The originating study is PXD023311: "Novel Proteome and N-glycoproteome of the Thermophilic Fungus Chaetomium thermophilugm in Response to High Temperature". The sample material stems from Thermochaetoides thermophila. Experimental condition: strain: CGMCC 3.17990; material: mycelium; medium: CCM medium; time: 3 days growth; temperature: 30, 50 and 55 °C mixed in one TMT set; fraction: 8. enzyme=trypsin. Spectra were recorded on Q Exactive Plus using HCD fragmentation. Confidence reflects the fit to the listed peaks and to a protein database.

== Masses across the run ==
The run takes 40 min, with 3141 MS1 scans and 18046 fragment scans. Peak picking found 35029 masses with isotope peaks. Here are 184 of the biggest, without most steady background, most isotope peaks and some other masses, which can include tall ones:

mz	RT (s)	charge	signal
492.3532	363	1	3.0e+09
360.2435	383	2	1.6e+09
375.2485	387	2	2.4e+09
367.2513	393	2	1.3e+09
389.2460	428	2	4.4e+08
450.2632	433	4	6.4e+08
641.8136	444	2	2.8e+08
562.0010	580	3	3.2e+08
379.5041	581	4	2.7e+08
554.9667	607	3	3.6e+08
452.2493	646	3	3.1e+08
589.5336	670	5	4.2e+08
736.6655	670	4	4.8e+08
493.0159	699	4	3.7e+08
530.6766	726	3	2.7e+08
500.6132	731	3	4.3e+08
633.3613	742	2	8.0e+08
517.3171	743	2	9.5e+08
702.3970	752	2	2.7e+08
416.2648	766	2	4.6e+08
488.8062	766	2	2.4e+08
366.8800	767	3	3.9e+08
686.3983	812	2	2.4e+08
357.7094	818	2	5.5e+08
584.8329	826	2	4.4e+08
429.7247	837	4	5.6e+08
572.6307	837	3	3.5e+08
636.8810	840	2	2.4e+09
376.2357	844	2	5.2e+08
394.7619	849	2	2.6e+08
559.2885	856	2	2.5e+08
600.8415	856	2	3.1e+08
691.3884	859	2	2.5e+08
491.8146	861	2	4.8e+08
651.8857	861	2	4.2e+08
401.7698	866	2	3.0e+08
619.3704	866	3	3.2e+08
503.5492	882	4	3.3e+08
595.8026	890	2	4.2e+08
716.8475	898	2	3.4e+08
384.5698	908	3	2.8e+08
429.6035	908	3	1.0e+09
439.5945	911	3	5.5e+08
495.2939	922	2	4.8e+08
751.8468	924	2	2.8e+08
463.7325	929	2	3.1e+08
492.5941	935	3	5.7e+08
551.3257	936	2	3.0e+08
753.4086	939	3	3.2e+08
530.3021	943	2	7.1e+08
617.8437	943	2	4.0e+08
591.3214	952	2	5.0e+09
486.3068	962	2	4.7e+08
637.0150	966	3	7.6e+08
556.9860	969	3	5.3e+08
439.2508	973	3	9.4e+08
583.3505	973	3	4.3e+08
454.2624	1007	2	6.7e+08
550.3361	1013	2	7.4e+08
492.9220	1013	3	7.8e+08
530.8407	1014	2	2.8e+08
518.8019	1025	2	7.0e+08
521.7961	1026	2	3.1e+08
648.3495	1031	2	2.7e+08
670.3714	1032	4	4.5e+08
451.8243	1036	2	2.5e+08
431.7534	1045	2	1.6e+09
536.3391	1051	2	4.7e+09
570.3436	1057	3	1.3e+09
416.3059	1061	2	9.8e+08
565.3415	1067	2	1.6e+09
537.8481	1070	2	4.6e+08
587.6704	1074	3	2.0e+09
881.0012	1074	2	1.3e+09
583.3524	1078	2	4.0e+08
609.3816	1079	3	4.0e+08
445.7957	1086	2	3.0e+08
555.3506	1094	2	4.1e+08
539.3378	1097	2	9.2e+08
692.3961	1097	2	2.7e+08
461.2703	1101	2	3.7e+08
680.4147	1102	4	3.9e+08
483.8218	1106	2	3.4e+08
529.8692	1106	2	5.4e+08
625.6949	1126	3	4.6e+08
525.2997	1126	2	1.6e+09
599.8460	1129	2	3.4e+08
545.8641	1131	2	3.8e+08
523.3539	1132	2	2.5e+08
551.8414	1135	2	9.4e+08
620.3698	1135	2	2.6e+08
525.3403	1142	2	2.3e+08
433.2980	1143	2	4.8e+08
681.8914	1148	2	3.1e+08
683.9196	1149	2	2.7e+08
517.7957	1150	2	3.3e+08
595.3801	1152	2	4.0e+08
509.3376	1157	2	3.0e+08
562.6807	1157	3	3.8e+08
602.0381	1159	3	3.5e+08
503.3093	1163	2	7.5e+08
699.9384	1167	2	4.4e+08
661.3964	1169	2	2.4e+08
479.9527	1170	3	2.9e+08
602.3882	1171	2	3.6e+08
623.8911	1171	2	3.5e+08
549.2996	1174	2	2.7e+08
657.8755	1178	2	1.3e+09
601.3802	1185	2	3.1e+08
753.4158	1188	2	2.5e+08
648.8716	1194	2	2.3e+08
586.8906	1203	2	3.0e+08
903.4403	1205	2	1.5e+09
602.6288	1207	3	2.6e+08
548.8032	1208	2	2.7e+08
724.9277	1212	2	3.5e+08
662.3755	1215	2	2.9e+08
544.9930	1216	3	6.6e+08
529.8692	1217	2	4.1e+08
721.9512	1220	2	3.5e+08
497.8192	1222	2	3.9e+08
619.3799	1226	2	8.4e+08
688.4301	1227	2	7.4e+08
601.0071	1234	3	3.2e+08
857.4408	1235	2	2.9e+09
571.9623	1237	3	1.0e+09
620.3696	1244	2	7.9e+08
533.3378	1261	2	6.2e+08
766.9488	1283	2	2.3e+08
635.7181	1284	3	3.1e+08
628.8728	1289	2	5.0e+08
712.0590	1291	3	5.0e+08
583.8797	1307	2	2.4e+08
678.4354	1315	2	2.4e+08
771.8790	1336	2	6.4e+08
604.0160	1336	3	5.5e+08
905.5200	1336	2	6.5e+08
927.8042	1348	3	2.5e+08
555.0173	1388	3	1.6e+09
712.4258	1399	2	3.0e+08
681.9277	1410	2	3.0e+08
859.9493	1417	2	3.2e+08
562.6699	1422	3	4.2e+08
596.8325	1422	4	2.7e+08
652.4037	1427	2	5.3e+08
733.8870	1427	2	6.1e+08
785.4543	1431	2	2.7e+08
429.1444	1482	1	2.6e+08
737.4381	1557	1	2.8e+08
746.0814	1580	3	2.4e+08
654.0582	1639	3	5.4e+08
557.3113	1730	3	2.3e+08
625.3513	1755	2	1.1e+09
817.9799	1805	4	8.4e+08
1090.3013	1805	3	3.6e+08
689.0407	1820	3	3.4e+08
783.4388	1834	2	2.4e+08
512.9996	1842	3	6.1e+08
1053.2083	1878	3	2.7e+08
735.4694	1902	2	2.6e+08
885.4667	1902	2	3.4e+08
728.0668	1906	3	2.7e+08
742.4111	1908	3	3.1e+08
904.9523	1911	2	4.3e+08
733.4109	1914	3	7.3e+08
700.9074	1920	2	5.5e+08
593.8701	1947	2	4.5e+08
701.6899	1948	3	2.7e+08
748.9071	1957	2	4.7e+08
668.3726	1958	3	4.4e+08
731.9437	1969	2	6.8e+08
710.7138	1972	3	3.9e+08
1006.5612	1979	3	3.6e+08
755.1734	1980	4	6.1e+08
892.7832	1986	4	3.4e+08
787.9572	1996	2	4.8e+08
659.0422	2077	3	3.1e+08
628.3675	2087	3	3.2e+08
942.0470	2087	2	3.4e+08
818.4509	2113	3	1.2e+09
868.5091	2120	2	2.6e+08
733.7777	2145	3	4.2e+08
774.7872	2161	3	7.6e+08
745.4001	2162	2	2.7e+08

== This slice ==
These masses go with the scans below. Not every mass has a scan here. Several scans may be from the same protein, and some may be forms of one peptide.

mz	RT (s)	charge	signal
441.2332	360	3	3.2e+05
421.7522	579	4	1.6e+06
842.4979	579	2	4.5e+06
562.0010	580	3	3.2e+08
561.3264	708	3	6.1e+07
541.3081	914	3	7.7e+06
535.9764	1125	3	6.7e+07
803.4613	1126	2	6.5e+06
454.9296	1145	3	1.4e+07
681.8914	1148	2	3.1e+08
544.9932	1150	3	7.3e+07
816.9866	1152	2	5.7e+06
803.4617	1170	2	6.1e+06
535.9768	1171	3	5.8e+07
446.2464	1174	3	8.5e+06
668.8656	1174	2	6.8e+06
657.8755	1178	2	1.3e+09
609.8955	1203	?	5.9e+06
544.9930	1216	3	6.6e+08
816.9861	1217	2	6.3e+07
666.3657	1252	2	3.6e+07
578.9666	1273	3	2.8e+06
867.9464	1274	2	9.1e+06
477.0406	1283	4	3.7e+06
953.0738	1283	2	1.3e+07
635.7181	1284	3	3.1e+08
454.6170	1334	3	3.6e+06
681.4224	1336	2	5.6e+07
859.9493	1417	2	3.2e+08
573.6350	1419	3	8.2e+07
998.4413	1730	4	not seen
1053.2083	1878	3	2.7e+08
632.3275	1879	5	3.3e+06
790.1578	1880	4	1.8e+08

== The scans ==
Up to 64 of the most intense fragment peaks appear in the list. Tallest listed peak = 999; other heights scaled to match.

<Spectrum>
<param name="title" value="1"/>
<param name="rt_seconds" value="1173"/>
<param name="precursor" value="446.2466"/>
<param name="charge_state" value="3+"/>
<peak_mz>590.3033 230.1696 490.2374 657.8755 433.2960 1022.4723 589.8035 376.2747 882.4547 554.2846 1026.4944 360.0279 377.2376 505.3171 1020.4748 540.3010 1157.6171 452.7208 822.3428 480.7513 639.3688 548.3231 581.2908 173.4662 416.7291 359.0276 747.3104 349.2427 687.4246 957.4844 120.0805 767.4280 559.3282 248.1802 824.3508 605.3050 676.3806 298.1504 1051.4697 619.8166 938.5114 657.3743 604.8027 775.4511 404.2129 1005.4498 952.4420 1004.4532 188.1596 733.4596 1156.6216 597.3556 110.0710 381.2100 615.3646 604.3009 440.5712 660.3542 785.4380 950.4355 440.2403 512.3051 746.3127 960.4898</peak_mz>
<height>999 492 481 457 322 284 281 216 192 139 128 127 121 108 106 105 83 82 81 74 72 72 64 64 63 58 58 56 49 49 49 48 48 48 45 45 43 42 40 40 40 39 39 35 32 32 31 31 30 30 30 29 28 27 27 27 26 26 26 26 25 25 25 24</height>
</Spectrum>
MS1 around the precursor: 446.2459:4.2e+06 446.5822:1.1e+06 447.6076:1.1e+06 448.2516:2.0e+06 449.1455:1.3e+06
Assignments: {"120.0805": "immonium F", "230.1696": "tag ion", "349.2427": "a1", "376.2747": "y1", "377.2376": "b1", "433.2960": "y2", "440.2403": "precursor-18^3", "440.5712": "precursor-17^3", "480.7513": "y6^2", "512.3051": "a2", "540.3010": "b2", "639.3688": "b3", "767.4280": "b4", "960.4898": "y6"}
Proposed sequence: (+229.16)-FYVQDGK(+229.16), carrying a sodium ion in place of a proton (+21.982 Da) at an undetermined site (prob. 90%)

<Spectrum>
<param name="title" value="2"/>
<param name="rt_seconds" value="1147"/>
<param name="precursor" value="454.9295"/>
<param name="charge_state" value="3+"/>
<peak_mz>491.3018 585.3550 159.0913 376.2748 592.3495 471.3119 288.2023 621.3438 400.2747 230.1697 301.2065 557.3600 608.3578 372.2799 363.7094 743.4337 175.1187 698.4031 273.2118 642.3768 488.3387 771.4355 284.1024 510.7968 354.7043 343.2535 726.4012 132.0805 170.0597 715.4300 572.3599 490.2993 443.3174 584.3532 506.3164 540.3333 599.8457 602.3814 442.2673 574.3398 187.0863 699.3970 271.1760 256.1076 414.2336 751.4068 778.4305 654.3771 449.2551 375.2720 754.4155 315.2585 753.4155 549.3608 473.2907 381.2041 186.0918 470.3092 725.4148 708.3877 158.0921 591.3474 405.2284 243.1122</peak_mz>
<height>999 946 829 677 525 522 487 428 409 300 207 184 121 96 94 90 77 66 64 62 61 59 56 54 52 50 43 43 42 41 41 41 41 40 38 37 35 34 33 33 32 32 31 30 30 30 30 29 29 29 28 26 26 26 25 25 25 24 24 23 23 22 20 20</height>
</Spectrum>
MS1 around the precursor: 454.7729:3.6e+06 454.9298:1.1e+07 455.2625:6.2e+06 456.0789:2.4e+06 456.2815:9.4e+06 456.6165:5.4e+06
Assignments: {"159.0913": "immonium W", "230.1697": "tag ion", "273.2118": "a1", "301.2065": "b1", "372.2799": "a2", "376.2748": "y1", "381.2041": "y4-17^2", "400.2747": "b2", "443.3174": "a3", "449.2551": "precursor-17^3", "471.3119": "b3", "473.2907": "y2-18", "491.3018": "y2", "557.3600": "a4", "574.3398": "y3-18", "585.3550": "b4", "592.3495": "y3", "743.4337": "a5", "771.4355": "b5", "778.4305": "y4"}
Proposed sequence: (+229.16)-AVANWTDK(+229.16) (prob. 99%)

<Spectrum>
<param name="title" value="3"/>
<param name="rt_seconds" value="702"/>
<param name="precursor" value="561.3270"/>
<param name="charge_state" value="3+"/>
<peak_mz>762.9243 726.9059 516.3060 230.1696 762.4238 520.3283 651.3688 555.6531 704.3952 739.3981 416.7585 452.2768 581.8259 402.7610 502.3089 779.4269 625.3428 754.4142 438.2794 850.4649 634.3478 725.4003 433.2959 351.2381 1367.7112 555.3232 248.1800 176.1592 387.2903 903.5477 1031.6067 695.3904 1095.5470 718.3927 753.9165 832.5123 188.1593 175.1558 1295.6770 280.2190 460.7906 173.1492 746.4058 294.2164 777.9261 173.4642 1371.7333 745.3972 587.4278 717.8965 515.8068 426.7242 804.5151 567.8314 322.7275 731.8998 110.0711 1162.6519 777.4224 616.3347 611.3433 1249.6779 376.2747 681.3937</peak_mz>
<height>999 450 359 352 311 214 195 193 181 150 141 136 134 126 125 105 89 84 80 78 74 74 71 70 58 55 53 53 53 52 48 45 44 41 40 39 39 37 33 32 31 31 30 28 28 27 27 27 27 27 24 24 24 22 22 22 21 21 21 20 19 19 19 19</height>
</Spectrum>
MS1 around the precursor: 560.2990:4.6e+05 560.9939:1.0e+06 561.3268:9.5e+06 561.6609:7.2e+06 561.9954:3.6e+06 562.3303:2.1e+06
Assignments: nothing assigned
Proposed sequence: none found

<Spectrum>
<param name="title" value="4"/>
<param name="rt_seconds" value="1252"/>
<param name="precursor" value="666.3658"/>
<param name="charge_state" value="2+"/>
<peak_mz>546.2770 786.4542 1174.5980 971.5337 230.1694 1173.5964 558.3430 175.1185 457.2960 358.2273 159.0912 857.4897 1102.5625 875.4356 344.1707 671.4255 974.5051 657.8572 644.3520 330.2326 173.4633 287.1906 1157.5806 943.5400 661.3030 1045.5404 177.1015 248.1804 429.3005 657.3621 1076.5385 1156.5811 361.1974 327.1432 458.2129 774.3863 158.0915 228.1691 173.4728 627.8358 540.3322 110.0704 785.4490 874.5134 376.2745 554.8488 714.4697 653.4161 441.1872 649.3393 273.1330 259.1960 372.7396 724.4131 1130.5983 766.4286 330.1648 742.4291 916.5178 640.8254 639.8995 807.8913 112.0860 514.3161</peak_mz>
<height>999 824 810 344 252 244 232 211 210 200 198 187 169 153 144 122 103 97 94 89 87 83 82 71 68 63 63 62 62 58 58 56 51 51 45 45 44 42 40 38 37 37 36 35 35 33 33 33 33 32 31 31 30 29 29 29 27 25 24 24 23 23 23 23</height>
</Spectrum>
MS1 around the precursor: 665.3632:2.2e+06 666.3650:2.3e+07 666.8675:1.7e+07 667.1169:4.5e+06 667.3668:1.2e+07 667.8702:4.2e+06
Assignments: {"112.0860": "immonium R-17", "158.0915": "y1-17", "159.0912": "immonium W", "175.1185": "y1", "230.1694": "tag ion", "259.1960": "a1", "287.1906": "b1", "330.1648": "TID internal", "330.2326": "a2", "344.1707": "y2-17", "358.2273": "b2", "361.1974": "y2", "429.3005": "a3", "457.2960": "b3", "458.2129": "y3-17", "540.3322": "b4-18", "546.2770": "y4", "558.3430": "b4", "653.4161": "b5-18", "657.3621": "precursor-18^2", "657.8572": "precursor-17^2", "661.3030": "y5", "671.4255": "b5", "774.3863": "y6", "786.4542": "b6", "857.4897": "b7", "875.4356": "y7", "943.5400": "a8", "971.5337": "b8", "974.5051": "y8", "1045.5404": "y9"}
Proposed sequence: (+229.16)-GAVTIDANWR (prob. 99%)

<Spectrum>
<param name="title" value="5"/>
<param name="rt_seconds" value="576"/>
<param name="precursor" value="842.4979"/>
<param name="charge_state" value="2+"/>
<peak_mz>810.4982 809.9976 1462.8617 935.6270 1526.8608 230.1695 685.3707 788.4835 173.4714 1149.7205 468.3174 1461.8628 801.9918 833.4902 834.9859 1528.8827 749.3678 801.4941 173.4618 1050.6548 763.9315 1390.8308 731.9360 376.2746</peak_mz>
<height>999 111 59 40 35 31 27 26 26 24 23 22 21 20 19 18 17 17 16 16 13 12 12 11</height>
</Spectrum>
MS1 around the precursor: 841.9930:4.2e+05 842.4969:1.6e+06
Assignments: {"230.1695": "tag ion", "376.2746": "y1", "468.3174": "y4^2", "685.3707": "b5-64", "749.3678": "b5", "810.4982": "precursor-64^2", "833.4902": "precursor-18^2", "935.6270": "y4", "1050.6548": "y5", "1149.7205": "y6"}
Proposed sequence: (+229.16)-GM(+15.99)TVDTTK(+229.16)K(+229.16) (prob. 90%)

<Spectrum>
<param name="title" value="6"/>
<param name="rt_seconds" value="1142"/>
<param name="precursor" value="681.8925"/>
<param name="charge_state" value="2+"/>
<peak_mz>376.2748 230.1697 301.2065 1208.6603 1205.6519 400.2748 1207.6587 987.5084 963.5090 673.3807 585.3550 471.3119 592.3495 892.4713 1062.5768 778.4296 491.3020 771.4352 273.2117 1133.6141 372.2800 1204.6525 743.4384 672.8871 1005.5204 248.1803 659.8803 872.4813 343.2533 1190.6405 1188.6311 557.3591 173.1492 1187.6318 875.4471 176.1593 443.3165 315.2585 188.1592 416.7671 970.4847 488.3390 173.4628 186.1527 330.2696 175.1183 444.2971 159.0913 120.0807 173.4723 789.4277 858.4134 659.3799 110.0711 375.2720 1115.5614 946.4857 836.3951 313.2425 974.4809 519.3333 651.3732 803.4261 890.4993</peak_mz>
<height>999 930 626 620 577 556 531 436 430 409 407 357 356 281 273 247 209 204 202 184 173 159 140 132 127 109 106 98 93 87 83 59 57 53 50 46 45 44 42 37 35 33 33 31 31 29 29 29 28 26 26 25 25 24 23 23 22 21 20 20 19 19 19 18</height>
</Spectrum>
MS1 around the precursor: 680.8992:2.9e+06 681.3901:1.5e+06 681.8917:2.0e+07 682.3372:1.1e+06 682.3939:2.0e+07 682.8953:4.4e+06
The same neutral mass as scan 2, in a different charge state and at about the same time. Recurring here: that scan's b2, b3, b4, b5, y1, y2, y3 and y4.
Assignments: {"159.0913": "immonium W", "230.1697": "tag ion", "273.2117": "a1", "301.2065": "b1", "372.2800": "a2", "376.2748": "y1", "400.2748": "b2", "443.3165": "a3", "471.3119": "b3", "491.3020": "y2", "557.3591": "a4", "585.3550": "b4", "592.3495": "y3", "672.8871": "precursor-18^2", "673.3807": "precursor-17^2", "743.4384": "a5", "771.4352": "b5", "778.4296": "y4", "872.4813": "b6", "875.4471": "y5-17", "892.4713": "y5", "946.4857": "y6-17", "963.5090": "y6", "970.4847": "b7-17", "987.5084": "b7", "1062.5768": "y7"}
Proposed sequence: (+229.16)-AVANWTDK(+229.16) (prob. 99%)

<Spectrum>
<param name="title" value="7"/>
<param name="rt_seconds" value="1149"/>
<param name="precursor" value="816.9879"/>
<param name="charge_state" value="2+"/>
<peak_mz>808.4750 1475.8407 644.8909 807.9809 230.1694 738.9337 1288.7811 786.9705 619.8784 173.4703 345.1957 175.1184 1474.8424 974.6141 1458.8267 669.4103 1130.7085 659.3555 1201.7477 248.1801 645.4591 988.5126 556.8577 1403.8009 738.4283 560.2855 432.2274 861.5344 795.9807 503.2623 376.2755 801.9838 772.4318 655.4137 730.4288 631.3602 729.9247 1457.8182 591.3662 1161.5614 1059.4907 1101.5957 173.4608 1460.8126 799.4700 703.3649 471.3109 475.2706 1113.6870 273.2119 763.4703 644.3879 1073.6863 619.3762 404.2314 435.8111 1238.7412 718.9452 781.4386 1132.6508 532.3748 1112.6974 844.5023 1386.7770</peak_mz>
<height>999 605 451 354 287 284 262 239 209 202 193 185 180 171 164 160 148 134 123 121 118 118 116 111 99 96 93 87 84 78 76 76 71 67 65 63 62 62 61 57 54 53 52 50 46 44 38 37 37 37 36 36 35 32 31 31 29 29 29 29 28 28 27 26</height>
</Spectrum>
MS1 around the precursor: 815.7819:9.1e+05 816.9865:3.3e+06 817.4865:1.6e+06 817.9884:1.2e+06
Assignments: {"175.1184": "y1", "230.1694": "tag ion", "345.1957": "b1", "404.2314": "a2", "432.2274": "b2", "475.2706": "a3", "503.2623": "b3", "532.3748": "y2", "556.8577": "y8-18^2", "560.2855": "b4", "631.3602": "a5", "644.8909": "y10^2", "645.4591": "y3", "659.3555": "b5", "729.9247": "b10^2", "730.4288": "b10^2 iso1", "772.4318": "b6", "807.9809": "precursor-18^2", "808.4750": "precursor-17^2", "844.5023": "y5-17", "861.5344": "y5", "974.6141": "y6", "988.5126": "b8", "1073.6863": "y7", "1101.5957": "b9", "1112.6974": "y8-18", "1113.6870": "y8-17", "1130.7085": "y8", "1201.7477": "y9", "1288.7811": "y10"}
Proposed sequence: (+229.16)-N(+0.98)SAGVLSEIK(+229.16)R (prob. 99%)

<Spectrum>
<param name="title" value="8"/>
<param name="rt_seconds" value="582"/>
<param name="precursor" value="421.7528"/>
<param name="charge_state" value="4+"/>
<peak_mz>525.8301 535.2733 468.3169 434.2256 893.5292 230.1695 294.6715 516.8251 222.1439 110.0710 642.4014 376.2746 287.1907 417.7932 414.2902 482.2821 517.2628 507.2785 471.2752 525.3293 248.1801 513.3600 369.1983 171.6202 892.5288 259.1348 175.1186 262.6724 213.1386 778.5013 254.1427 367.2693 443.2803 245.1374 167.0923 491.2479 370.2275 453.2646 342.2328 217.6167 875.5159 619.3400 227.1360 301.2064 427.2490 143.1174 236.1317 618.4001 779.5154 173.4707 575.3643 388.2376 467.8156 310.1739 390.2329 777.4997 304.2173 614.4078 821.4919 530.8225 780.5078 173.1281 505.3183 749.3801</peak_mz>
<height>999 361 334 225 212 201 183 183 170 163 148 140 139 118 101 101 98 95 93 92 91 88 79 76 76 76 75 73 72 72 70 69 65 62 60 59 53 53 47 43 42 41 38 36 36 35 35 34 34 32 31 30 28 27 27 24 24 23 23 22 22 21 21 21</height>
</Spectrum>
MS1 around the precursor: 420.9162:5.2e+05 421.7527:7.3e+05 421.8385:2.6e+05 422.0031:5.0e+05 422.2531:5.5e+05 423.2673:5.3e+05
Assignments: {"230.1695": "tag ion", "287.1907": "b1", "367.2693": "y2^2", "370.2275": "b2-64", "376.2746": "y1", "417.7932": "y3^2", "434.2256": "b2", "468.3169": "y4^2", "471.2752": "b3-64", "507.2785": "a3", "516.8251": "y5-18^2", "517.2628": "b3-18", "525.8301": "y5^2", "535.2733": "b3", "575.3643": "y6^2"}
Proposed sequence: (+229.16)-GM(+15.99)TVDTTK(+229.16)K(+229.16) (prob. 99%)

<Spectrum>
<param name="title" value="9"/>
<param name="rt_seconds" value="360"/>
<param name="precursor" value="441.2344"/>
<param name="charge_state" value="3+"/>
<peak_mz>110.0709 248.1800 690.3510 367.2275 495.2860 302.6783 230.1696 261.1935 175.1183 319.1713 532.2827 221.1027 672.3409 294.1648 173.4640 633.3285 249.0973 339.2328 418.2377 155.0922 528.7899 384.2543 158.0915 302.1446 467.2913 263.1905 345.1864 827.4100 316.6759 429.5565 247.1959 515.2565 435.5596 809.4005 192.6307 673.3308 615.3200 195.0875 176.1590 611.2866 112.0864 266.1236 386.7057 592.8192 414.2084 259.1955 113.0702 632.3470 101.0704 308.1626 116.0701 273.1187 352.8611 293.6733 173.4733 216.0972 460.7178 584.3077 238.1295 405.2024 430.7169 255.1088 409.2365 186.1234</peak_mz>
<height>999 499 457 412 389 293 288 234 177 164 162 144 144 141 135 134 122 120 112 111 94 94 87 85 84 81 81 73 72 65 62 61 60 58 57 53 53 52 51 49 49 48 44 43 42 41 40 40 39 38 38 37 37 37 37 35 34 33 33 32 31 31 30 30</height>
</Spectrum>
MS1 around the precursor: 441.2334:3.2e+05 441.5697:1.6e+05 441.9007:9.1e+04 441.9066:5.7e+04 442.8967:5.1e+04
Assignments: {"101.0704": "immonium Q", "110.0709": "immonium H", "112.0864": "immonium R-17", "158.0915": "y1-17", "175.1183": "y1", "195.0875": "HG internal", "216.0972": "TN internal", "230.1696": "tag ion", "238.1295": "QH-28 internal", "255.1088": "GTN-18 internal", "266.1236": "QH internal", "273.1187": "GTN internal", "302.1446": "y3-17", "308.1626": "b3-17^2", "316.6759": "b3^2", "319.1713": "y3", "339.2328": "a1", "345.1864": "b4^2", "367.2275": "b1", "386.7057": "b5-18^2", "405.2024": "y8-18^2", "414.2084": "y8^2", "418.2377": "y4", "435.5596": "precursor-17^3", "467.2913": "a2", "495.2860": "b2", "515.2565": "y5-17", "532.2827": "y5", "615.3200": "b3-17", "632.3470": "b3", "633.3285": "y6", "672.3409": "b4-17", "673.3308": "y7-17", "690.3510": "y7", "809.4005": "y8-18", "827.4100": "y8"}
Proposed sequence: (+229.16)-HQHGTNVGSR (prob. 99%)

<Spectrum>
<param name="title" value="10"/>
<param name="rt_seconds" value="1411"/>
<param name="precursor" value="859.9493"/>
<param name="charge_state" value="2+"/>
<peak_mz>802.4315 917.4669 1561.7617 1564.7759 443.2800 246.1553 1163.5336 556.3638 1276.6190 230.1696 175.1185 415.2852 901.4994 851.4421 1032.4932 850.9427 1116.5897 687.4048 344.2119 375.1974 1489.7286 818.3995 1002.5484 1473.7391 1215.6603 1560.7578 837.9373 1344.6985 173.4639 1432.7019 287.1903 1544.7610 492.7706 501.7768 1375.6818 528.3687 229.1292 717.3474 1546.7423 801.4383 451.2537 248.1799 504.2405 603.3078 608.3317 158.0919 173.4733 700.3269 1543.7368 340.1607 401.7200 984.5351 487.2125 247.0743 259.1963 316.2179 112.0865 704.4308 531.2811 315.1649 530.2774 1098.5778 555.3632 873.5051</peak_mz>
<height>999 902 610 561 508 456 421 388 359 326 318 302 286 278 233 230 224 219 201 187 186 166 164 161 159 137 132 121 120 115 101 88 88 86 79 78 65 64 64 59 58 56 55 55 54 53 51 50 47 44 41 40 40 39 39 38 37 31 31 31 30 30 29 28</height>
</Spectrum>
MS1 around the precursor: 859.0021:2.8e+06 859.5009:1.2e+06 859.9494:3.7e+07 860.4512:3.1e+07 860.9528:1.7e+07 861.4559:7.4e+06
Assignments: {"112.0865": "immonium R-17", "158.0919": "y1-17", "175.1185": "y1", "229.1292": "y2-17", "230.1696": "tag ion", "246.1553": "y2", "247.0743": "MD internal", "259.1963": "a1", "287.1903": "b1", "315.1649": "VTN internal", "316.2179": "a2", "344.2119": "b2", "375.1974": "y3", "415.2852": "a3", "443.2800": "b3", "487.2125": "y4-17", "504.2405": "y4", "528.3687": "a4", "556.3638": "b4", "603.3078": "y5", "687.4048": "b5", "700.3269": "y6-17", "717.3474": "y6", "802.4315": "b6", "818.3995": "y7", "850.9427": "precursor-18^2", "851.4421": "precursor-17^2", "873.5051": "a7", "901.4994": "b7", "917.4669": "y8", "984.5351": "b8-18", "1002.5484": "b8", "1032.4932": "y9", "1098.5778": "b9-18", "1116.5897": "b9", "1163.5336": "y10", "1215.6603": "b10", "1276.6190": "y11", "1344.6985": "b11", "1375.6818": "y12", "1432.7019": "y13", "1473.7391": "b12"}
Proposed sequence: (+229.16)-GGVIMDVTNVEEAR (prob. 99%)

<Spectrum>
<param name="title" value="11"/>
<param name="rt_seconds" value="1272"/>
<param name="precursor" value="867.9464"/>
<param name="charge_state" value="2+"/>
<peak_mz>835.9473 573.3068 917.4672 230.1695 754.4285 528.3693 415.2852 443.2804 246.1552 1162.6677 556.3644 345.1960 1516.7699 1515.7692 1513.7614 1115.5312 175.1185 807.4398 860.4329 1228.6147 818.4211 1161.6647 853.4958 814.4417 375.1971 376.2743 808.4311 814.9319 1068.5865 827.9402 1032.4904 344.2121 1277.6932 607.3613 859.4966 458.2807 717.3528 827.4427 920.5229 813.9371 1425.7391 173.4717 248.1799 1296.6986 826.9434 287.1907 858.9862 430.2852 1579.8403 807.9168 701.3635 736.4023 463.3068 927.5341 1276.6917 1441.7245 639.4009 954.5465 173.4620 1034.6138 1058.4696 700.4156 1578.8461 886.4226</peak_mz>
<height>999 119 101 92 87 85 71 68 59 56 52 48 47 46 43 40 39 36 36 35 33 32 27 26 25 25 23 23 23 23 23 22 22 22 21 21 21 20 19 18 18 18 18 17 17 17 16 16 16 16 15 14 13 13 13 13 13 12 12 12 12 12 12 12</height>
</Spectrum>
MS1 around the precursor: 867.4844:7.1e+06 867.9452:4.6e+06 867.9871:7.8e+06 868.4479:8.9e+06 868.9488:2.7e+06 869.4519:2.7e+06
Compared with scan 10, this peptide measures about 15.99 Da heavier. Recurring here: scan 10's b3, b4, y1, y2, y3, y6, y8 and y9. Shifted by that mass: that scan's b6 to 818.4211.
Assignments: {"175.1185": "y1", "230.1695": "tag ion", "246.1552": "y2", "287.1907": "b1", "344.2121": "b2", "375.1971": "y3", "415.2852": "a3", "443.2804": "b3", "528.3693": "a4", "556.3644": "b4", "639.4009": "b5-64", "717.3528": "y6", "754.4285": "b6-64", "818.4211": "b6", "835.9473": "precursor-64^2", "853.4958": "b7-64", "917.4672": "y8", "954.5465": "b8-64", "1032.4904": "y9", "1068.5865": "b9-64", "1115.5312": "y10-64", "1228.6147": "y11-64", "1296.6986": "b11-64", "1425.7391": "b12-64"}
Proposed sequence: (+229.16)-GGVIM(+15.99)DVTNVEEAR (prob. 99%)

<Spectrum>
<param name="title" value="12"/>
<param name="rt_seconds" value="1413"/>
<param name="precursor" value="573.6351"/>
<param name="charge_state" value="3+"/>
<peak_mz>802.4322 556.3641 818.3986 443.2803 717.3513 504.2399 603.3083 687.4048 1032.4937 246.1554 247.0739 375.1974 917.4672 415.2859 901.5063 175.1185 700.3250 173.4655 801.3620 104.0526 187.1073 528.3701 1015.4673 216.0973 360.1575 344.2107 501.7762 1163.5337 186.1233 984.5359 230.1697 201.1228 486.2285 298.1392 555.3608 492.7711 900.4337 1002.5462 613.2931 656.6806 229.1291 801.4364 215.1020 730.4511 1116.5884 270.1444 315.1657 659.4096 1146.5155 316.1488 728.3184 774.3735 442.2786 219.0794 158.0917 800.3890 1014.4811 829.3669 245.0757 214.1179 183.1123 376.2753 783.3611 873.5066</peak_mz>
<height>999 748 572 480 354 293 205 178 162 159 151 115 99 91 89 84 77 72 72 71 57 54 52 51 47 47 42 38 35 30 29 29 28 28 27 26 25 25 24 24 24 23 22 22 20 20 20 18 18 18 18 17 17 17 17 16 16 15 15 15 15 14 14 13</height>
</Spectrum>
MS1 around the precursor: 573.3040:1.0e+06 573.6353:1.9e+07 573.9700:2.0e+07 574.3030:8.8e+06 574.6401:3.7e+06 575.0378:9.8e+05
The same neutral mass as scan 10, at another charge and at about the same time. The peaks in common include that scan's y3, y4, y5, y6, y7, y8, y9 and y10.
Assignments: {"104.0526": "immonium M", "158.0917": "y1-17", "175.1185": "y1", "183.1123": "VT-18 internal", "186.1233": "NV-28 internal", "187.1073": "DV-28 internal", "201.1228": "VT internal", "214.1179": "NV internal", "215.1020": "DV internal", "216.0973": "TN internal", "219.0794": "MD-28 internal", "229.1291": "y2-17", "230.1697": "tag ion", "246.1554": "y2", "247.0739": "MD internal", "298.1392": "DVT-18 internal", "315.1657": "VTN internal", "316.1488": "DVT internal", "344.2107": "b2", "360.1575": "IMD internal", "375.1974": "y3", "415.2859": "a3", "443.2803": "b3", "486.2285": "y4-18", "504.2399": "y4", "528.3701": "a4", "556.3641": "b4", "603.3083": "y5", "659.4096": "a5", "687.4048": "b5", "700.3250": "y6-17", "717.3513": "y6", "800.3890": "y7-18", "802.4322": "b6", "818.3986": "y7", "873.5066": "a7", "900.4337": "y8-17", "901.5063": "b7", "917.4672": "y8", "984.5359": "b8-18", "1002.5462": "b8", "1014.4811": "y9-18", "1015.4673": "y9-17", "1032.4937": "y9", "1116.5884": "b9", "1146.5155": "y10-17", "1163.5337": "y10"}
Proposed sequence: (+229.16)-GGVIMDVTNVEEAR (prob. 99%)

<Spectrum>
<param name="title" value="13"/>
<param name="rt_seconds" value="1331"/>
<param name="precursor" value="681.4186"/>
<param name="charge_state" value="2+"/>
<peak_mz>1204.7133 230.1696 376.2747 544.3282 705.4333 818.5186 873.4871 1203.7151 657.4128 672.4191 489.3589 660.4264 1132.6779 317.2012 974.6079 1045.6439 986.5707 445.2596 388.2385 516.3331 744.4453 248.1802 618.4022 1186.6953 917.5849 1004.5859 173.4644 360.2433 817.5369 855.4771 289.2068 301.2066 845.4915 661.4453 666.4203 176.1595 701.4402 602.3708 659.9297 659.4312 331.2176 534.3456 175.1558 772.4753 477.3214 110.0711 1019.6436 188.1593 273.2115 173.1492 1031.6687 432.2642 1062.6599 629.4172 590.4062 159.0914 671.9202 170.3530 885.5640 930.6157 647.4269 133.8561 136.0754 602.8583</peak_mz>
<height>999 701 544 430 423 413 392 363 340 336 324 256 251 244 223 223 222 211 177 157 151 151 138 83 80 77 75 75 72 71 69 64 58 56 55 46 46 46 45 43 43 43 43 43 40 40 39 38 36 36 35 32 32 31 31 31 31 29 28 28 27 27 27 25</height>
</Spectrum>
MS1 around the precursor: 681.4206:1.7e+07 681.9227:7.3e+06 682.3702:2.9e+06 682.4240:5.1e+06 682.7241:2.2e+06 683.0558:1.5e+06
Assignments: {"230.1696": "tag ion", "289.2068": "a1", "317.2012": "b1", "360.2433": "a2", "376.2747": "y1", "388.2385": "b2", "445.2596": "b3", "489.3589": "y2", "516.3331": "a4", "544.3282": "b4", "618.4022": "y3", "629.4172": "a5", "657.4128": "b5", "672.4191": "precursor-18^2", "705.4333": "y4", "744.4453": "b6", "818.5186": "y5", "845.4915": "a7", "855.4771": "b7-18", "873.4871": "b7", "917.5849": "y6", "974.6079": "y7", "986.5707": "b8", "1045.6439": "y8"}
Proposed sequence: (+229.16)-SAGVLSEIK(+229.16) (prob. 99%)

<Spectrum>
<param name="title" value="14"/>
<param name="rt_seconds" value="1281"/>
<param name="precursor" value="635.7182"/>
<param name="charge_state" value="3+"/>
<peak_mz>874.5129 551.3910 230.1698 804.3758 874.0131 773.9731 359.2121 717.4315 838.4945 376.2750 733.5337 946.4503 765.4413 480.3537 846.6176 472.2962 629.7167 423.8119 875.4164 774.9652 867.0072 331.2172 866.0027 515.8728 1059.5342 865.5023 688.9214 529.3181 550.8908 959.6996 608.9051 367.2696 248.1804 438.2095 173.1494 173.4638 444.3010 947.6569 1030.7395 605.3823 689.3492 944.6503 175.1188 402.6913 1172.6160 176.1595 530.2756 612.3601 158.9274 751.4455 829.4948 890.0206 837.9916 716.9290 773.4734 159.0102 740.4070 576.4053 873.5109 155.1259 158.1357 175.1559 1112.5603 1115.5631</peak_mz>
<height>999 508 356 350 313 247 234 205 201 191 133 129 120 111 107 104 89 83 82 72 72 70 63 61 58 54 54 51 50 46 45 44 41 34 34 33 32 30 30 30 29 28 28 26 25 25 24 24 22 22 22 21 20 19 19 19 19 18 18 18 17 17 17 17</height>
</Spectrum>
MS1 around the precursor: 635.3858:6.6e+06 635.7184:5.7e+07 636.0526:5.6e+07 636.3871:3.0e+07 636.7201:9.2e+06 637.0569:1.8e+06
Assignments: {"230.1698": "tag ion", "331.2172": "a1", "359.2121": "b1", "367.2696": "y2^2", "376.2750": "y1", "423.8119": "y3^2", "444.3010": "a2", "472.2962": "b2", "480.3537": "y4^2", "515.8728": "y5^2", "529.3181": "b3", "551.3910": "y6^2", "608.9051": "y7^2", "629.7167": "precursor-18^3", "688.9214": "y8^2", "689.3492": "b4", "717.4315": "y9^2", "733.5337": "y2", "765.4413": "b10^2", "773.9731": "y10^2", "804.3758": "b5", "846.6176": "y3", "875.4164": "b6", "946.4503": "b7", "959.6996": "y4", "1030.7395": "y5", "1059.5342": "b8", "1172.6160": "b9"}
Proposed sequence: (+229.16)-ELGC(+57.02)DAALLK(+229.16)K(+229.16) (prob. 99%)

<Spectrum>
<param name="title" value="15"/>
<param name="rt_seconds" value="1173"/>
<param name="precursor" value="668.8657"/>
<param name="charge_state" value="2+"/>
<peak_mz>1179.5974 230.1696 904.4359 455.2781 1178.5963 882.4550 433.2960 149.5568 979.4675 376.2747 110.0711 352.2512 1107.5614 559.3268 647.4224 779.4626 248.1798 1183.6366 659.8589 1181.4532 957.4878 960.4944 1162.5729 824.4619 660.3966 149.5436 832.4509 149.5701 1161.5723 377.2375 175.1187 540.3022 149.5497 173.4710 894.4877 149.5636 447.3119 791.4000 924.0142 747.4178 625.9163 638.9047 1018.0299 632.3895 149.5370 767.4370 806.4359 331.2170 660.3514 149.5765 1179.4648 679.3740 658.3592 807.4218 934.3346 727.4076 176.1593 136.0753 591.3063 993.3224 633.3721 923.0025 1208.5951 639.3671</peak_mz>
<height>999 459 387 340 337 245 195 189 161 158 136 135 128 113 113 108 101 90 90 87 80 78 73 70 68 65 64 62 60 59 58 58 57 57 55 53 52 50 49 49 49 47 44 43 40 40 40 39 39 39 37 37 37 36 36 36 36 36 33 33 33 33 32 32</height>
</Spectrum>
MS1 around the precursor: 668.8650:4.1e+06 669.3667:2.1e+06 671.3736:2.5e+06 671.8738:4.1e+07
Same neutral mass as scan 1, in a different charge state and at about the same time. Recurring here: scan 1's b1, b2, b3, y1, y2 and y6.
Assignments: {"136.0753": "immonium Y", "230.1696": "tag ion", "376.2747": "y1", "377.2375": "b1", "433.2960": "y2", "540.3022": "b2", "639.3671": "b3", "659.8589": "precursor-18^2", "660.3514": "precursor-17^2", "904.4359": "b5", "960.4944": "y6"}
Proposed sequence: (+229.16)-FYVQDGK(+229.16) and a sodium ion in place of a proton (+21.982 Da), position not fixed by the fragments (prob. 90%)

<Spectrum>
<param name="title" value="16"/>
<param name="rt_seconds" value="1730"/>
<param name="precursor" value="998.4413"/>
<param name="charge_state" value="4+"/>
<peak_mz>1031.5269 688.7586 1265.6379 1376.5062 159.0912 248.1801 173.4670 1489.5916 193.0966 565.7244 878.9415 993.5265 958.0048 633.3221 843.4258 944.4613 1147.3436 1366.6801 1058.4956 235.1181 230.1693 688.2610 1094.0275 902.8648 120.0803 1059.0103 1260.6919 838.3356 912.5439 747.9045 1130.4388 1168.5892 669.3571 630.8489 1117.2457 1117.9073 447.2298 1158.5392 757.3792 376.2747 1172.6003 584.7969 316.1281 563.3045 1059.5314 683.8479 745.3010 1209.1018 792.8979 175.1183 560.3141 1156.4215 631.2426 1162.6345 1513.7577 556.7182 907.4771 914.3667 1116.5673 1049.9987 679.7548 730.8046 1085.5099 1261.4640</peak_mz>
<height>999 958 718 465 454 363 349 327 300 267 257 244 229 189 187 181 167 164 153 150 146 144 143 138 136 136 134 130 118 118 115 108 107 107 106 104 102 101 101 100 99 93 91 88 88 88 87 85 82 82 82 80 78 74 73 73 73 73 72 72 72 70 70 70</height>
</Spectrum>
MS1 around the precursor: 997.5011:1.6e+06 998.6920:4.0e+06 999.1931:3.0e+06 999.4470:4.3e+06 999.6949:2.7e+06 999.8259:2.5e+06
Assignments: {"120.0803": "immonium F", "159.0912": "immonium W", "175.1183": "y1", "230.1693": "tag ion", "235.1181": "PH internal", "316.1281": "WE internal", "447.2298": "y4", "560.3141": "y5", "584.7969": "y10^2", "633.3221": "y11^2", "683.8479": "y12^2", "757.3792": "y13^2", "792.8979": "y14^2", "843.4258": "y15^2", "878.9415": "y16^2", "944.4613": "y17^2", "1031.5269": "y9", "1049.9987": "y19-17^2", "1058.4956": "y19^2", "1085.5099": "y20-17^2", "1094.0275": "y20^2", "1130.4388": "b7", "1158.5392": "y21^2", "1168.5892": "y10", "1265.6379": "y11", "1366.6801": "y12", "1376.5062": "b9", "1489.5916": "b10", "1513.7577": "y13"}
Proposed sequence: (+229.16)-YGSC(+57.02)C(+57.02)SE(+57.02)MDIWEANNMATAFTPHPC(+57.02)TIIGQSR (prob. 30%)

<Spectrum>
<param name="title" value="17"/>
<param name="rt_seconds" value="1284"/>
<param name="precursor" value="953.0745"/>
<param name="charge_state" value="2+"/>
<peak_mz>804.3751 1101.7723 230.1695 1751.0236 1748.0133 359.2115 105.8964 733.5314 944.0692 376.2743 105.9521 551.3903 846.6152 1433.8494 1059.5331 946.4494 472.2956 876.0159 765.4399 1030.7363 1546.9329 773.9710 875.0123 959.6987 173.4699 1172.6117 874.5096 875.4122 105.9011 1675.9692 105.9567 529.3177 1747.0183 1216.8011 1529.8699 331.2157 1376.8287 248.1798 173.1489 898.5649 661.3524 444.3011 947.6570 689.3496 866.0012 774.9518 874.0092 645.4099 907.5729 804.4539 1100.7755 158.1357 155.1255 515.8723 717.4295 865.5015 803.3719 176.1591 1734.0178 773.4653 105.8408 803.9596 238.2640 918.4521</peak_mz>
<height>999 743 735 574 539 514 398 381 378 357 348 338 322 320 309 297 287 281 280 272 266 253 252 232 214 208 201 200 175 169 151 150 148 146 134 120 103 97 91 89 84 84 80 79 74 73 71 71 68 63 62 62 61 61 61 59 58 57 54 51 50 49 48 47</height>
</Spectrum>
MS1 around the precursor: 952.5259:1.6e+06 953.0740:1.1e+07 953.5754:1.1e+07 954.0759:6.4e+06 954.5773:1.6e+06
Same neutral mass as scan 14, at another charge and at about the same time. The peaks in common include that scan's y2, y3, y4, y5, y5^2, y6^2, y9^2 and y10^2.
Assignments: {"230.1695": "tag ion", "331.2157": "a1", "359.2115": "b1", "376.2743": "y1", "444.3011": "a2", "472.2956": "b2", "515.8723": "y5^2", "529.3177": "b3", "551.3903": "y6^2", "661.3524": "a4", "689.3496": "b4", "717.4295": "y9^2", "733.5314": "y2", "765.4399": "b10^2", "773.9710": "y10^2", "804.3751": "b5", "846.6152": "y3", "875.4122": "b6", "918.4521": "a7", "944.0692": "precursor-18^2", "946.4494": "b7", "959.6987": "y4", "1030.7363": "y5", "1059.5331": "b8", "1101.7723": "y6", "1172.6117": "b9", "1216.8011": "y7", "1376.8287": "y8", "1433.8494": "y9", "1529.8699": "b10", "1546.9329": "y10"}
Proposed sequence: (+229.16)-ELGC(+57.02)DAALLK(+229.16)K(+229.16) (prob. 99%)

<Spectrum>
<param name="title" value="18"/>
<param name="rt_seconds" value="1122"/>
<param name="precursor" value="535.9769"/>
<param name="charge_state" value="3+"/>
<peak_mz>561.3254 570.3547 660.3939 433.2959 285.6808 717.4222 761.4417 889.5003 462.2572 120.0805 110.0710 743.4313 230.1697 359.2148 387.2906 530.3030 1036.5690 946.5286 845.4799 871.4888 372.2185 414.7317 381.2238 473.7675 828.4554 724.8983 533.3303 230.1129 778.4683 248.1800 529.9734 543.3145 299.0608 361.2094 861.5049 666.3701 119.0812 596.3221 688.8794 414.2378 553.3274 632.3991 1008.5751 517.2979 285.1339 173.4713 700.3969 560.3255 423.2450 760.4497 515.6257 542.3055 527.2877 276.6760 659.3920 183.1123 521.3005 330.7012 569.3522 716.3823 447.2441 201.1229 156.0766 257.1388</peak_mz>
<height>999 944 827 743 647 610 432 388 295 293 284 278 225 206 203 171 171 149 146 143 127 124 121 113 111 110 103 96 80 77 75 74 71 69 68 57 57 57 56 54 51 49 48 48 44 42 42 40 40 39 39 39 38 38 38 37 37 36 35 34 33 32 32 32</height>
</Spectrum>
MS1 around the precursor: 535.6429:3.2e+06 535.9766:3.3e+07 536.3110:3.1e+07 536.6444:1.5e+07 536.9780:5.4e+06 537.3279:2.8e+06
Assignments: {"110.0710": "immonium H", "120.0805": "immonium F", "183.1123": "TV-18 internal", "201.1229": "TV internal", "230.1129": "TQ internal", "230.1697": "tag ion", "285.6808": "y2^2", "359.2148": "y3^2", "361.2094": "b1", "414.7317": "y4-17^2", "423.2450": "y4^2", "462.2572": "b2", "473.7675": "y5^2", "529.9734": "precursor-18^3", "530.3030": "precursor-17^3", "533.3303": "a3", "543.3145": "b3-18", "553.3274": "y2-17", "561.3254": "b3", "570.3547": "y2", "632.3991": "a4", "660.3939": "b4", "700.3969": "y3-17", "717.4222": "y3", "743.4313": "b5-18", "761.4417": "b5", "828.4554": "y4-17", "845.4799": "y4", "861.5049": "a6", "871.4888": "b6-18", "889.5003": "b6", "946.5286": "y5", "1008.5751": "a7", "1036.5690": "b7"}
Proposed sequence: (+229.16)-MTVVTQFH(+57.02)K(+229.16) (prob. 90%)

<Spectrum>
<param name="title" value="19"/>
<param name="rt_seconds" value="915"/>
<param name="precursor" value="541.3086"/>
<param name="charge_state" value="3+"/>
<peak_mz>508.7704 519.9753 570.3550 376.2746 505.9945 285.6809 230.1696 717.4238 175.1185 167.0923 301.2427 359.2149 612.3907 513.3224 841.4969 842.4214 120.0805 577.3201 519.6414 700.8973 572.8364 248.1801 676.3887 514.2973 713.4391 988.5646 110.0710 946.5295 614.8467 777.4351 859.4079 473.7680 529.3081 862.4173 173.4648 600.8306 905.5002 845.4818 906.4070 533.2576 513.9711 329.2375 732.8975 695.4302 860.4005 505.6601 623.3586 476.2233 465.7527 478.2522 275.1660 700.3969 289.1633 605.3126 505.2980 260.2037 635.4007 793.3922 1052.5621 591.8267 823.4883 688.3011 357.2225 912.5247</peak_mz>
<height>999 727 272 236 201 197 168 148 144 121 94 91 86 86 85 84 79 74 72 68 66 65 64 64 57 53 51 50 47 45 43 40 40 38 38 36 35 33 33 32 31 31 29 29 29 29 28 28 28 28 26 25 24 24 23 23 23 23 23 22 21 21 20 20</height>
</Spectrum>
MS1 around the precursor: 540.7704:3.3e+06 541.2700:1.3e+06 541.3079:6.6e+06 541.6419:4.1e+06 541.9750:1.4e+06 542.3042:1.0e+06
Against scan 18, this peptide measures about 16.00 Da heavier. The peaks in common include scan 18's y2, y2^2, y3, y3^2, y4, y5 and y5^2. Shifted by that mass: scan 18's b2 to 478.2522, b3 to 577.3201, b4 to 676.3887, b5 to 777.4351, b6 to 905.5002.
Assignments: {"110.0710": "immonium H", "120.0805": "immonium F", "230.1696": "tag ion", "285.6809": "y2^2", "359.2149": "y3^2", "376.2746": "y1", "473.7680": "y5^2", "478.2522": "b2", "513.3224": "b3-64", "514.2973": "y6-18^2", "519.9753": "precursor-64^3", "570.3550": "y2", "572.8364": "y7^2", "577.3201": "b3", "612.3907": "b4-64", "614.8467": "y8-17^2", "623.3586": "y8^2", "676.3887": "b4", "700.3969": "y3-17", "713.4391": "b5-64", "717.4238": "y3", "777.4351": "b5", "841.4969": "b6-64", "845.4818": "y4", "905.5002": "b6", "946.5295": "y5", "988.5646": "b7-64", "1052.5621": "b7"}
Proposed sequence: (+229.16)-M(+15.99)TVVTQFH(+57.02)K(+229.16) (prob. 90%)

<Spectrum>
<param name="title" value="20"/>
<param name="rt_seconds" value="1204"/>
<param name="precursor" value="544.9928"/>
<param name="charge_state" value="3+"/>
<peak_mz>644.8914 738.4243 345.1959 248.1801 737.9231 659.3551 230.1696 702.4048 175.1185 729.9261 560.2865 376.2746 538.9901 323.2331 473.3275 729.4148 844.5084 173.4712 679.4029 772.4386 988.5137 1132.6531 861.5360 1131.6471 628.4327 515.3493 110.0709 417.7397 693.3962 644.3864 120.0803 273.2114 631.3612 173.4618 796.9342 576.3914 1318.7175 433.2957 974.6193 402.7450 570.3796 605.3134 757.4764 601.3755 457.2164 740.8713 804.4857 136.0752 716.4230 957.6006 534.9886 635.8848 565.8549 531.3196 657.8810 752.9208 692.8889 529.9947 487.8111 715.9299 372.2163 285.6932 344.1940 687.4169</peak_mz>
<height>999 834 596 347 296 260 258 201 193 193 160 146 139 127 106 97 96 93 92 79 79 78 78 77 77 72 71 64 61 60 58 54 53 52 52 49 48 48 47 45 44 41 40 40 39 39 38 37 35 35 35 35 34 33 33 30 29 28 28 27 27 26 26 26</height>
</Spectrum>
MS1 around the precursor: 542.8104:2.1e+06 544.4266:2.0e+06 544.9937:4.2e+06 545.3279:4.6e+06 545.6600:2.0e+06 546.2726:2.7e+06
The same neutral mass as scan 7, at another charge. Recurring here: that scan's b5, b6, b8, b10^2, y1, y5, y6 and y10^2.
Assignments: {"175.1185": "y1", "230.1696": "tag ion", "323.2331": "y3^2", "345.1959": "b1", "487.8111": "y6^2", "515.3493": "y2-17", "538.9901": "precursor-18^3", "560.2865": "b4", "565.8549": "y8^2", "601.3755": "y9^2", "628.4327": "y3-17", "631.3612": "a5", "635.8848": "y10-18^2", "644.8914": "y10^2", "659.3551": "b5", "729.9261": "b10^2", "757.4764": "y4-17", "772.4386": "b6", "844.5084": "y5-17", "861.5360": "y5", "974.6193": "y6", "988.5137": "b8"}
Proposed sequence: (+229.16)-N(+0.98)SAGVLSEIK(+229.16)R (prob. 99%)

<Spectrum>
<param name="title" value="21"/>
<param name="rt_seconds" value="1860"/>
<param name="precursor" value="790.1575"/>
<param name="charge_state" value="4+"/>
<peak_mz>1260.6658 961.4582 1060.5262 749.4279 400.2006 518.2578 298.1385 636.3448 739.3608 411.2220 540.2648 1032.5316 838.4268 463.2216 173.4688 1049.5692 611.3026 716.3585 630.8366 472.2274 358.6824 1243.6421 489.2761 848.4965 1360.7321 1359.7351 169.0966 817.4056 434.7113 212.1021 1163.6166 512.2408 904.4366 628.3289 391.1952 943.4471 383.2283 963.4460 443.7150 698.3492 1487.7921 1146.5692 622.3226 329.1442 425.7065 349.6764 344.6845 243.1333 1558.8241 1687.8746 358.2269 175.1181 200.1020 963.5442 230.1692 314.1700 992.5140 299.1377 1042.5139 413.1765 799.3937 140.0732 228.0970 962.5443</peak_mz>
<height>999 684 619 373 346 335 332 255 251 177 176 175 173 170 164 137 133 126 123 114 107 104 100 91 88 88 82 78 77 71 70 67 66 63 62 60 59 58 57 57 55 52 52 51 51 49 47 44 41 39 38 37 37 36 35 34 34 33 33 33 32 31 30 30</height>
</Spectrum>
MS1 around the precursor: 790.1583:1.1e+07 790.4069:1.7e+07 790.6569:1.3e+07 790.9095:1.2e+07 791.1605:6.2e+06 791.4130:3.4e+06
Assignments: {"169.0966": "PA internal", "175.1181": "y1", "200.1020": "AQ internal", "212.1021": "PN internal", "230.1692": "tag ion", "243.1333": "EI internal", "298.1385": "PAE internal", "314.1700": "AEI internal", "329.1442": "EAQ internal", "358.2269": "b2", "411.2220": "PAEI internal", "413.1765": "PNSN internal", "489.2761": "y4", "512.2408": "PNSNV internal", "518.2578": "b3", "540.2648": "PAEIE internal", "611.3026": "PAEIEA internal", "622.3226": "y11-17^2", "630.8366": "y11^2", "636.3448": "y5", "698.3492": "b5-18", "716.3585": "b5", "749.4279": "y6", "799.3937": "b6-18", "817.4056": "b6", "848.4965": "y7", "904.4366": "b7", "943.4471": "b8-18", "961.4582": "b8", "962.5443": "y8", "963.5442": "y8 iso1", "992.5140": "y18-17^2", "1032.5316": "a9", "1042.5139": "b9-18", "1049.5692": "y9", "1060.5262": "b9", "1163.6166": "y10", "1243.6421": "y11-17", "1260.6658": "y11", "1359.7351": "y12", "1360.7321": "y12 iso1", "1487.7921": "y13", "1558.8241": "y14", "1687.8746": "y15"}
Proposed sequence: (+229.16)-GAC(+57.02)PTTSGVPAEIEAQVPNSNVIFSNIR (prob. 99%)

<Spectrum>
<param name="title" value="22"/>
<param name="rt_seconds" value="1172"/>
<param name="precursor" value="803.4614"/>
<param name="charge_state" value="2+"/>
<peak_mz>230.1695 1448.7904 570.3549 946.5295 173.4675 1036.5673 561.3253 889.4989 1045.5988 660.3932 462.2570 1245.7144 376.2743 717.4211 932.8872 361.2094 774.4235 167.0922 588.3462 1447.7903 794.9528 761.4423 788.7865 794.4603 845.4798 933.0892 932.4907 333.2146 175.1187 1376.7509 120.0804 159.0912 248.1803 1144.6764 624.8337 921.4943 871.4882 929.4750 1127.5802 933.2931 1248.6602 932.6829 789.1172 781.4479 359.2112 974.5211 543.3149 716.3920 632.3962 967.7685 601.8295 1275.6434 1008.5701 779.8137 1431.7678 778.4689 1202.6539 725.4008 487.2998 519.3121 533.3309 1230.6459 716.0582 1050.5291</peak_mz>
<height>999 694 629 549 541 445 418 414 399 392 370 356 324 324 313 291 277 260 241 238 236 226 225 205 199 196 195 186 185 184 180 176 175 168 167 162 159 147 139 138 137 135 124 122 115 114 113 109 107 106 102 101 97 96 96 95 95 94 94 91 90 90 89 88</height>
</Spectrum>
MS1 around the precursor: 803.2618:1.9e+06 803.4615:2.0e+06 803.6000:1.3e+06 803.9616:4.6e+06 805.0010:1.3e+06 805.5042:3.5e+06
Same neutral mass as scan 18, at another charge. Recurring here: scan 18's b4, b5, b6, b7, y2, y3, y4 and y5.
Assignments: {"120.0804": "immonium F", "230.1695": "tag ion", "333.2146": "a1", "361.2094": "b1", "376.2743": "y1", "462.2570": "b2", "533.3309": "a3", "543.3149": "b3-18", "561.3253": "b3", "570.3549": "y2", "632.3962": "a4", "660.3932": "b4", "717.4211": "y3", "761.4423": "b5", "794.4603": "precursor-18^2", "794.9528": "precursor-17^2", "845.4798": "y4", "871.4882": "b6-18", "889.4989": "b6", "946.5295": "y5", "1008.5701": "a7", "1036.5673": "b7", "1045.5988": "y6", "1202.6539": "a8", "1230.6459": "b8", "1245.7144": "y8"}
Proposed sequence: (+229.16)-MTVVTQFH(+57.02)K(+229.16) (prob. 90%)

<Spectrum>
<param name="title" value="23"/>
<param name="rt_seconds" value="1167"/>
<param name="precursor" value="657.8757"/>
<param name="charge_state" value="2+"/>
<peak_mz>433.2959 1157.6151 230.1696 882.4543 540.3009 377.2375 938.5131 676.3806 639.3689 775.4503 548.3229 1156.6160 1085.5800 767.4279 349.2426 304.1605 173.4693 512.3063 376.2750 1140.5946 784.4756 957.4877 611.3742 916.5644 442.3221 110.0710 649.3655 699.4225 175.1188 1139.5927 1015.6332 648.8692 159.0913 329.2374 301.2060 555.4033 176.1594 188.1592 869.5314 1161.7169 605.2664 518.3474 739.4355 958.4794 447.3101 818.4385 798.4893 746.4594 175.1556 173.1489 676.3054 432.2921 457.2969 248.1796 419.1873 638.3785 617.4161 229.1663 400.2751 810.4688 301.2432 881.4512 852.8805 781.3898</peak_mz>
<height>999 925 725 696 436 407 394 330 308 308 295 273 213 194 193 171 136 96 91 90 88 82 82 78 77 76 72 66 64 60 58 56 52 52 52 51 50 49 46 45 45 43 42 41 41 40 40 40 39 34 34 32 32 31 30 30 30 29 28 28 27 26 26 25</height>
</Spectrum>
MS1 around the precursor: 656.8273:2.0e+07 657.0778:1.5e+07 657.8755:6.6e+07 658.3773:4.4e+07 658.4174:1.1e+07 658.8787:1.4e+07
Relative to scan 15, the neutral mass is about 21.98 Da lighter. Shared peaks include that scan's b1, b2, b3, y1 and y2. Moved by the same mass: scan 15's b5 to 882.4543, y6 to 938.5131.
Assignments: {"230.1696": "tag ion", "349.2426": "a1", "376.2750": "y1", "377.2375": "b1", "433.2959": "y2", "512.3063": "a2", "540.3009": "b2", "548.3229": "y3", "611.3742": "a3", "639.3689": "b3", "648.8692": "precursor-18^2", "649.3655": "precursor-17^2", "676.3806": "y4", "739.4355": "a4", "767.4279": "b4", "775.4503": "y5", "882.4543": "b5", "938.5131": "y6"}
Proposed sequence: (+229.16)-FYVQDGK(+229.16) (prob. 99%)

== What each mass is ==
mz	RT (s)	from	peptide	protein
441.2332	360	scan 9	(+229.16)-HQHGTNVGSR	Glucanase (G0S477)
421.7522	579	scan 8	(+229.16)-GM(+15.99)TVDTTK(+229.16)K(+229.16)	Glucanase (G0S477)
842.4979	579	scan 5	(+229.16)-GM(+15.99)TVDTTK(+229.16)K(+229.16)	Glucanase (G0S477)
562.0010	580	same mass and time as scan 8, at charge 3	(+229.16)-GM(+15.99)TVDTTK(+229.16)K(+229.16)	Glucanase (G0S477)
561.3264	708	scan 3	unassigned	-
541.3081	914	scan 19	(+229.16)-M(+15.99)TVVTQFH(+57.02)K(+229.16)	Glucanase (G0S477)
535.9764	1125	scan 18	(+229.16)-MTVVTQFH(+57.02)K(+229.16)	Glucanase (G0S477)
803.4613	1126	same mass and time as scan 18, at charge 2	(+229.16)-MTVVTQFH(+57.02)K(+229.16)	Glucanase (G0S477)
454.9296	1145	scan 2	(+229.16)-AVANWTDK(+229.16)	pyridoxal 5'-phosphate synthase (glutamine hydrolyzing) (G0S7V9)
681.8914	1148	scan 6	(+229.16)-AVANWTDK(+229.16)	pyridoxal 5'-phosphate synthase (glutamine hydrolyzing) (G0S7V9)
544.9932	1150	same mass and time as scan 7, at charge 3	(+229.16)-N(+0.98)SAGVLSEIK(+229.16)R	Glucanase (G0S477)
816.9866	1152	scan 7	(+229.16)-N(+0.98)SAGVLSEIK(+229.16)R	Glucanase (G0S477)
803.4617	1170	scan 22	(+229.16)-MTVVTQFH(+57.02)K(+229.16)	Glucanase (G0S477)
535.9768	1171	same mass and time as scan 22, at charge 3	(+229.16)-MTVVTQFH(+57.02)K(+229.16)	Glucanase (G0S477)
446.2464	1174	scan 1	(+229.16)-FYVQDGK(+229.16), carrying a sodium ion in place of a proton (+21.982 Da) at an undetermined site	Glucanase (G0S477)
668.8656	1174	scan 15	(+229.16)-FYVQDGK(+229.16) and a sodium ion in place of a proton (+21.982 Da), position not fixed by the fragments	Glucanase (G0S477)
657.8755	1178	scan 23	(+229.16)-FYVQDGK(+229.16)	Glucanase (G0S477)
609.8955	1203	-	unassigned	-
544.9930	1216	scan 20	(+229.16)-N(+0.98)SAGVLSEIK(+229.16)R	Glucanase (G0S477)
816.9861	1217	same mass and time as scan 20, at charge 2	(+229.16)-N(+0.98)SAGVLSEIK(+229.16)R	Glucanase (G0S477)
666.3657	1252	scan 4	(+229.16)-GAVTIDANWR	Glucanase (G0S477)
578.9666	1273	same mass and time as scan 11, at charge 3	(+229.16)-GGVIM(+15.99)DVTNVEEAR	pyridoxal 5'-phosphate synthase (glutamine hydrolyzing) (G0S7V9)
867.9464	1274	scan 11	(+229.16)-GGVIM(+15.99)DVTNVEEAR	pyridoxal 5'-phosphate synthase (glutamine hydrolyzing) (G0S7V9)
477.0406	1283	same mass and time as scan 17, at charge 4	(+229.16)-ELGC(+57.02)DAALLK(+229.16)K(+229.16)	pyridoxal 5'-phosphate synthase (glutamine hydrolyzing) (G0S7V9)
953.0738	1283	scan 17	(+229.16)-ELGC(+57.02)DAALLK(+229.16)K(+229.16)	pyridoxal 5'-phosphate synthase (glutamine hydrolyzing) (G0S7V9)
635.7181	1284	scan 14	(+229.16)-ELGC(+57.02)DAALLK(+229.16)K(+229.16)	pyridoxal 5'-phosphate synthase (glutamine hydrolyzing) (G0S7V9)
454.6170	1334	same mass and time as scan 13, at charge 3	(+229.16)-SAGVLSEIK(+229.16)	Glucanase (G0S477)
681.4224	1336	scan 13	(+229.16)-SAGVLSEIK(+229.16)	Glucanase (G0S477)
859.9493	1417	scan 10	(+229.16)-GGVIMDVTNVEEAR	pyridoxal 5'-phosphate synthase (glutamine hydrolyzing) (G0S7V9)
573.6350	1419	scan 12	(+229.16)-GGVIMDVTNVEEAR	pyridoxal 5'-phosphate synthase (glutamine hydrolyzing) (G0S7V9)
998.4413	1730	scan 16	(+229.16)-YGSC(+57.02)C(+57.02)SE(+57.02)MDIWEANNMATAFTPHPC(+57.02)TIIGQSR (only a guess)	Glucanase (G0S477), if the peptide is right
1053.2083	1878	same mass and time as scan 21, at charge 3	(+229.16)-GAC(+57.02)PTTSGVPAEIEAQVPNSNVIFSNIR	Glucanase (G0S477)
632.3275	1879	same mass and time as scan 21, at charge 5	(+229.16)-GAC(+57.02)PTTSGVPAEIEAQVPNSNVIFSNIR	Glucanase (G0S477)
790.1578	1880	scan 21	(+229.16)-GAC(+57.02)PTTSGVPAEIEAQVPNSNVIFSNIR	Glucanase (G0S477)

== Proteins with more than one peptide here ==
- Scans 1, 4, 5, 7, 8, 9, 13, 15, 18, 19, 20, 21, 22 and 23: 8 peptides of Glucanase (CTHT_0031000, G0S477, Chaetomium thermophilum). These scans cover residues 48-57, 117-126, 296-331 and 417-444 of its 530 residues. Scan 16 may belong here too.
- Scans 2, 6, 10, 11, 12, 14 and 17: 3 peptides of pyridoxal 5'-phosphate synthase (glutamine hydrolyzing) (CTHT_0037170, G0S7V9, Chaetomium thermophilum). These scans cover residues 29-42, 202-212 and 272-279 of its 312 residues.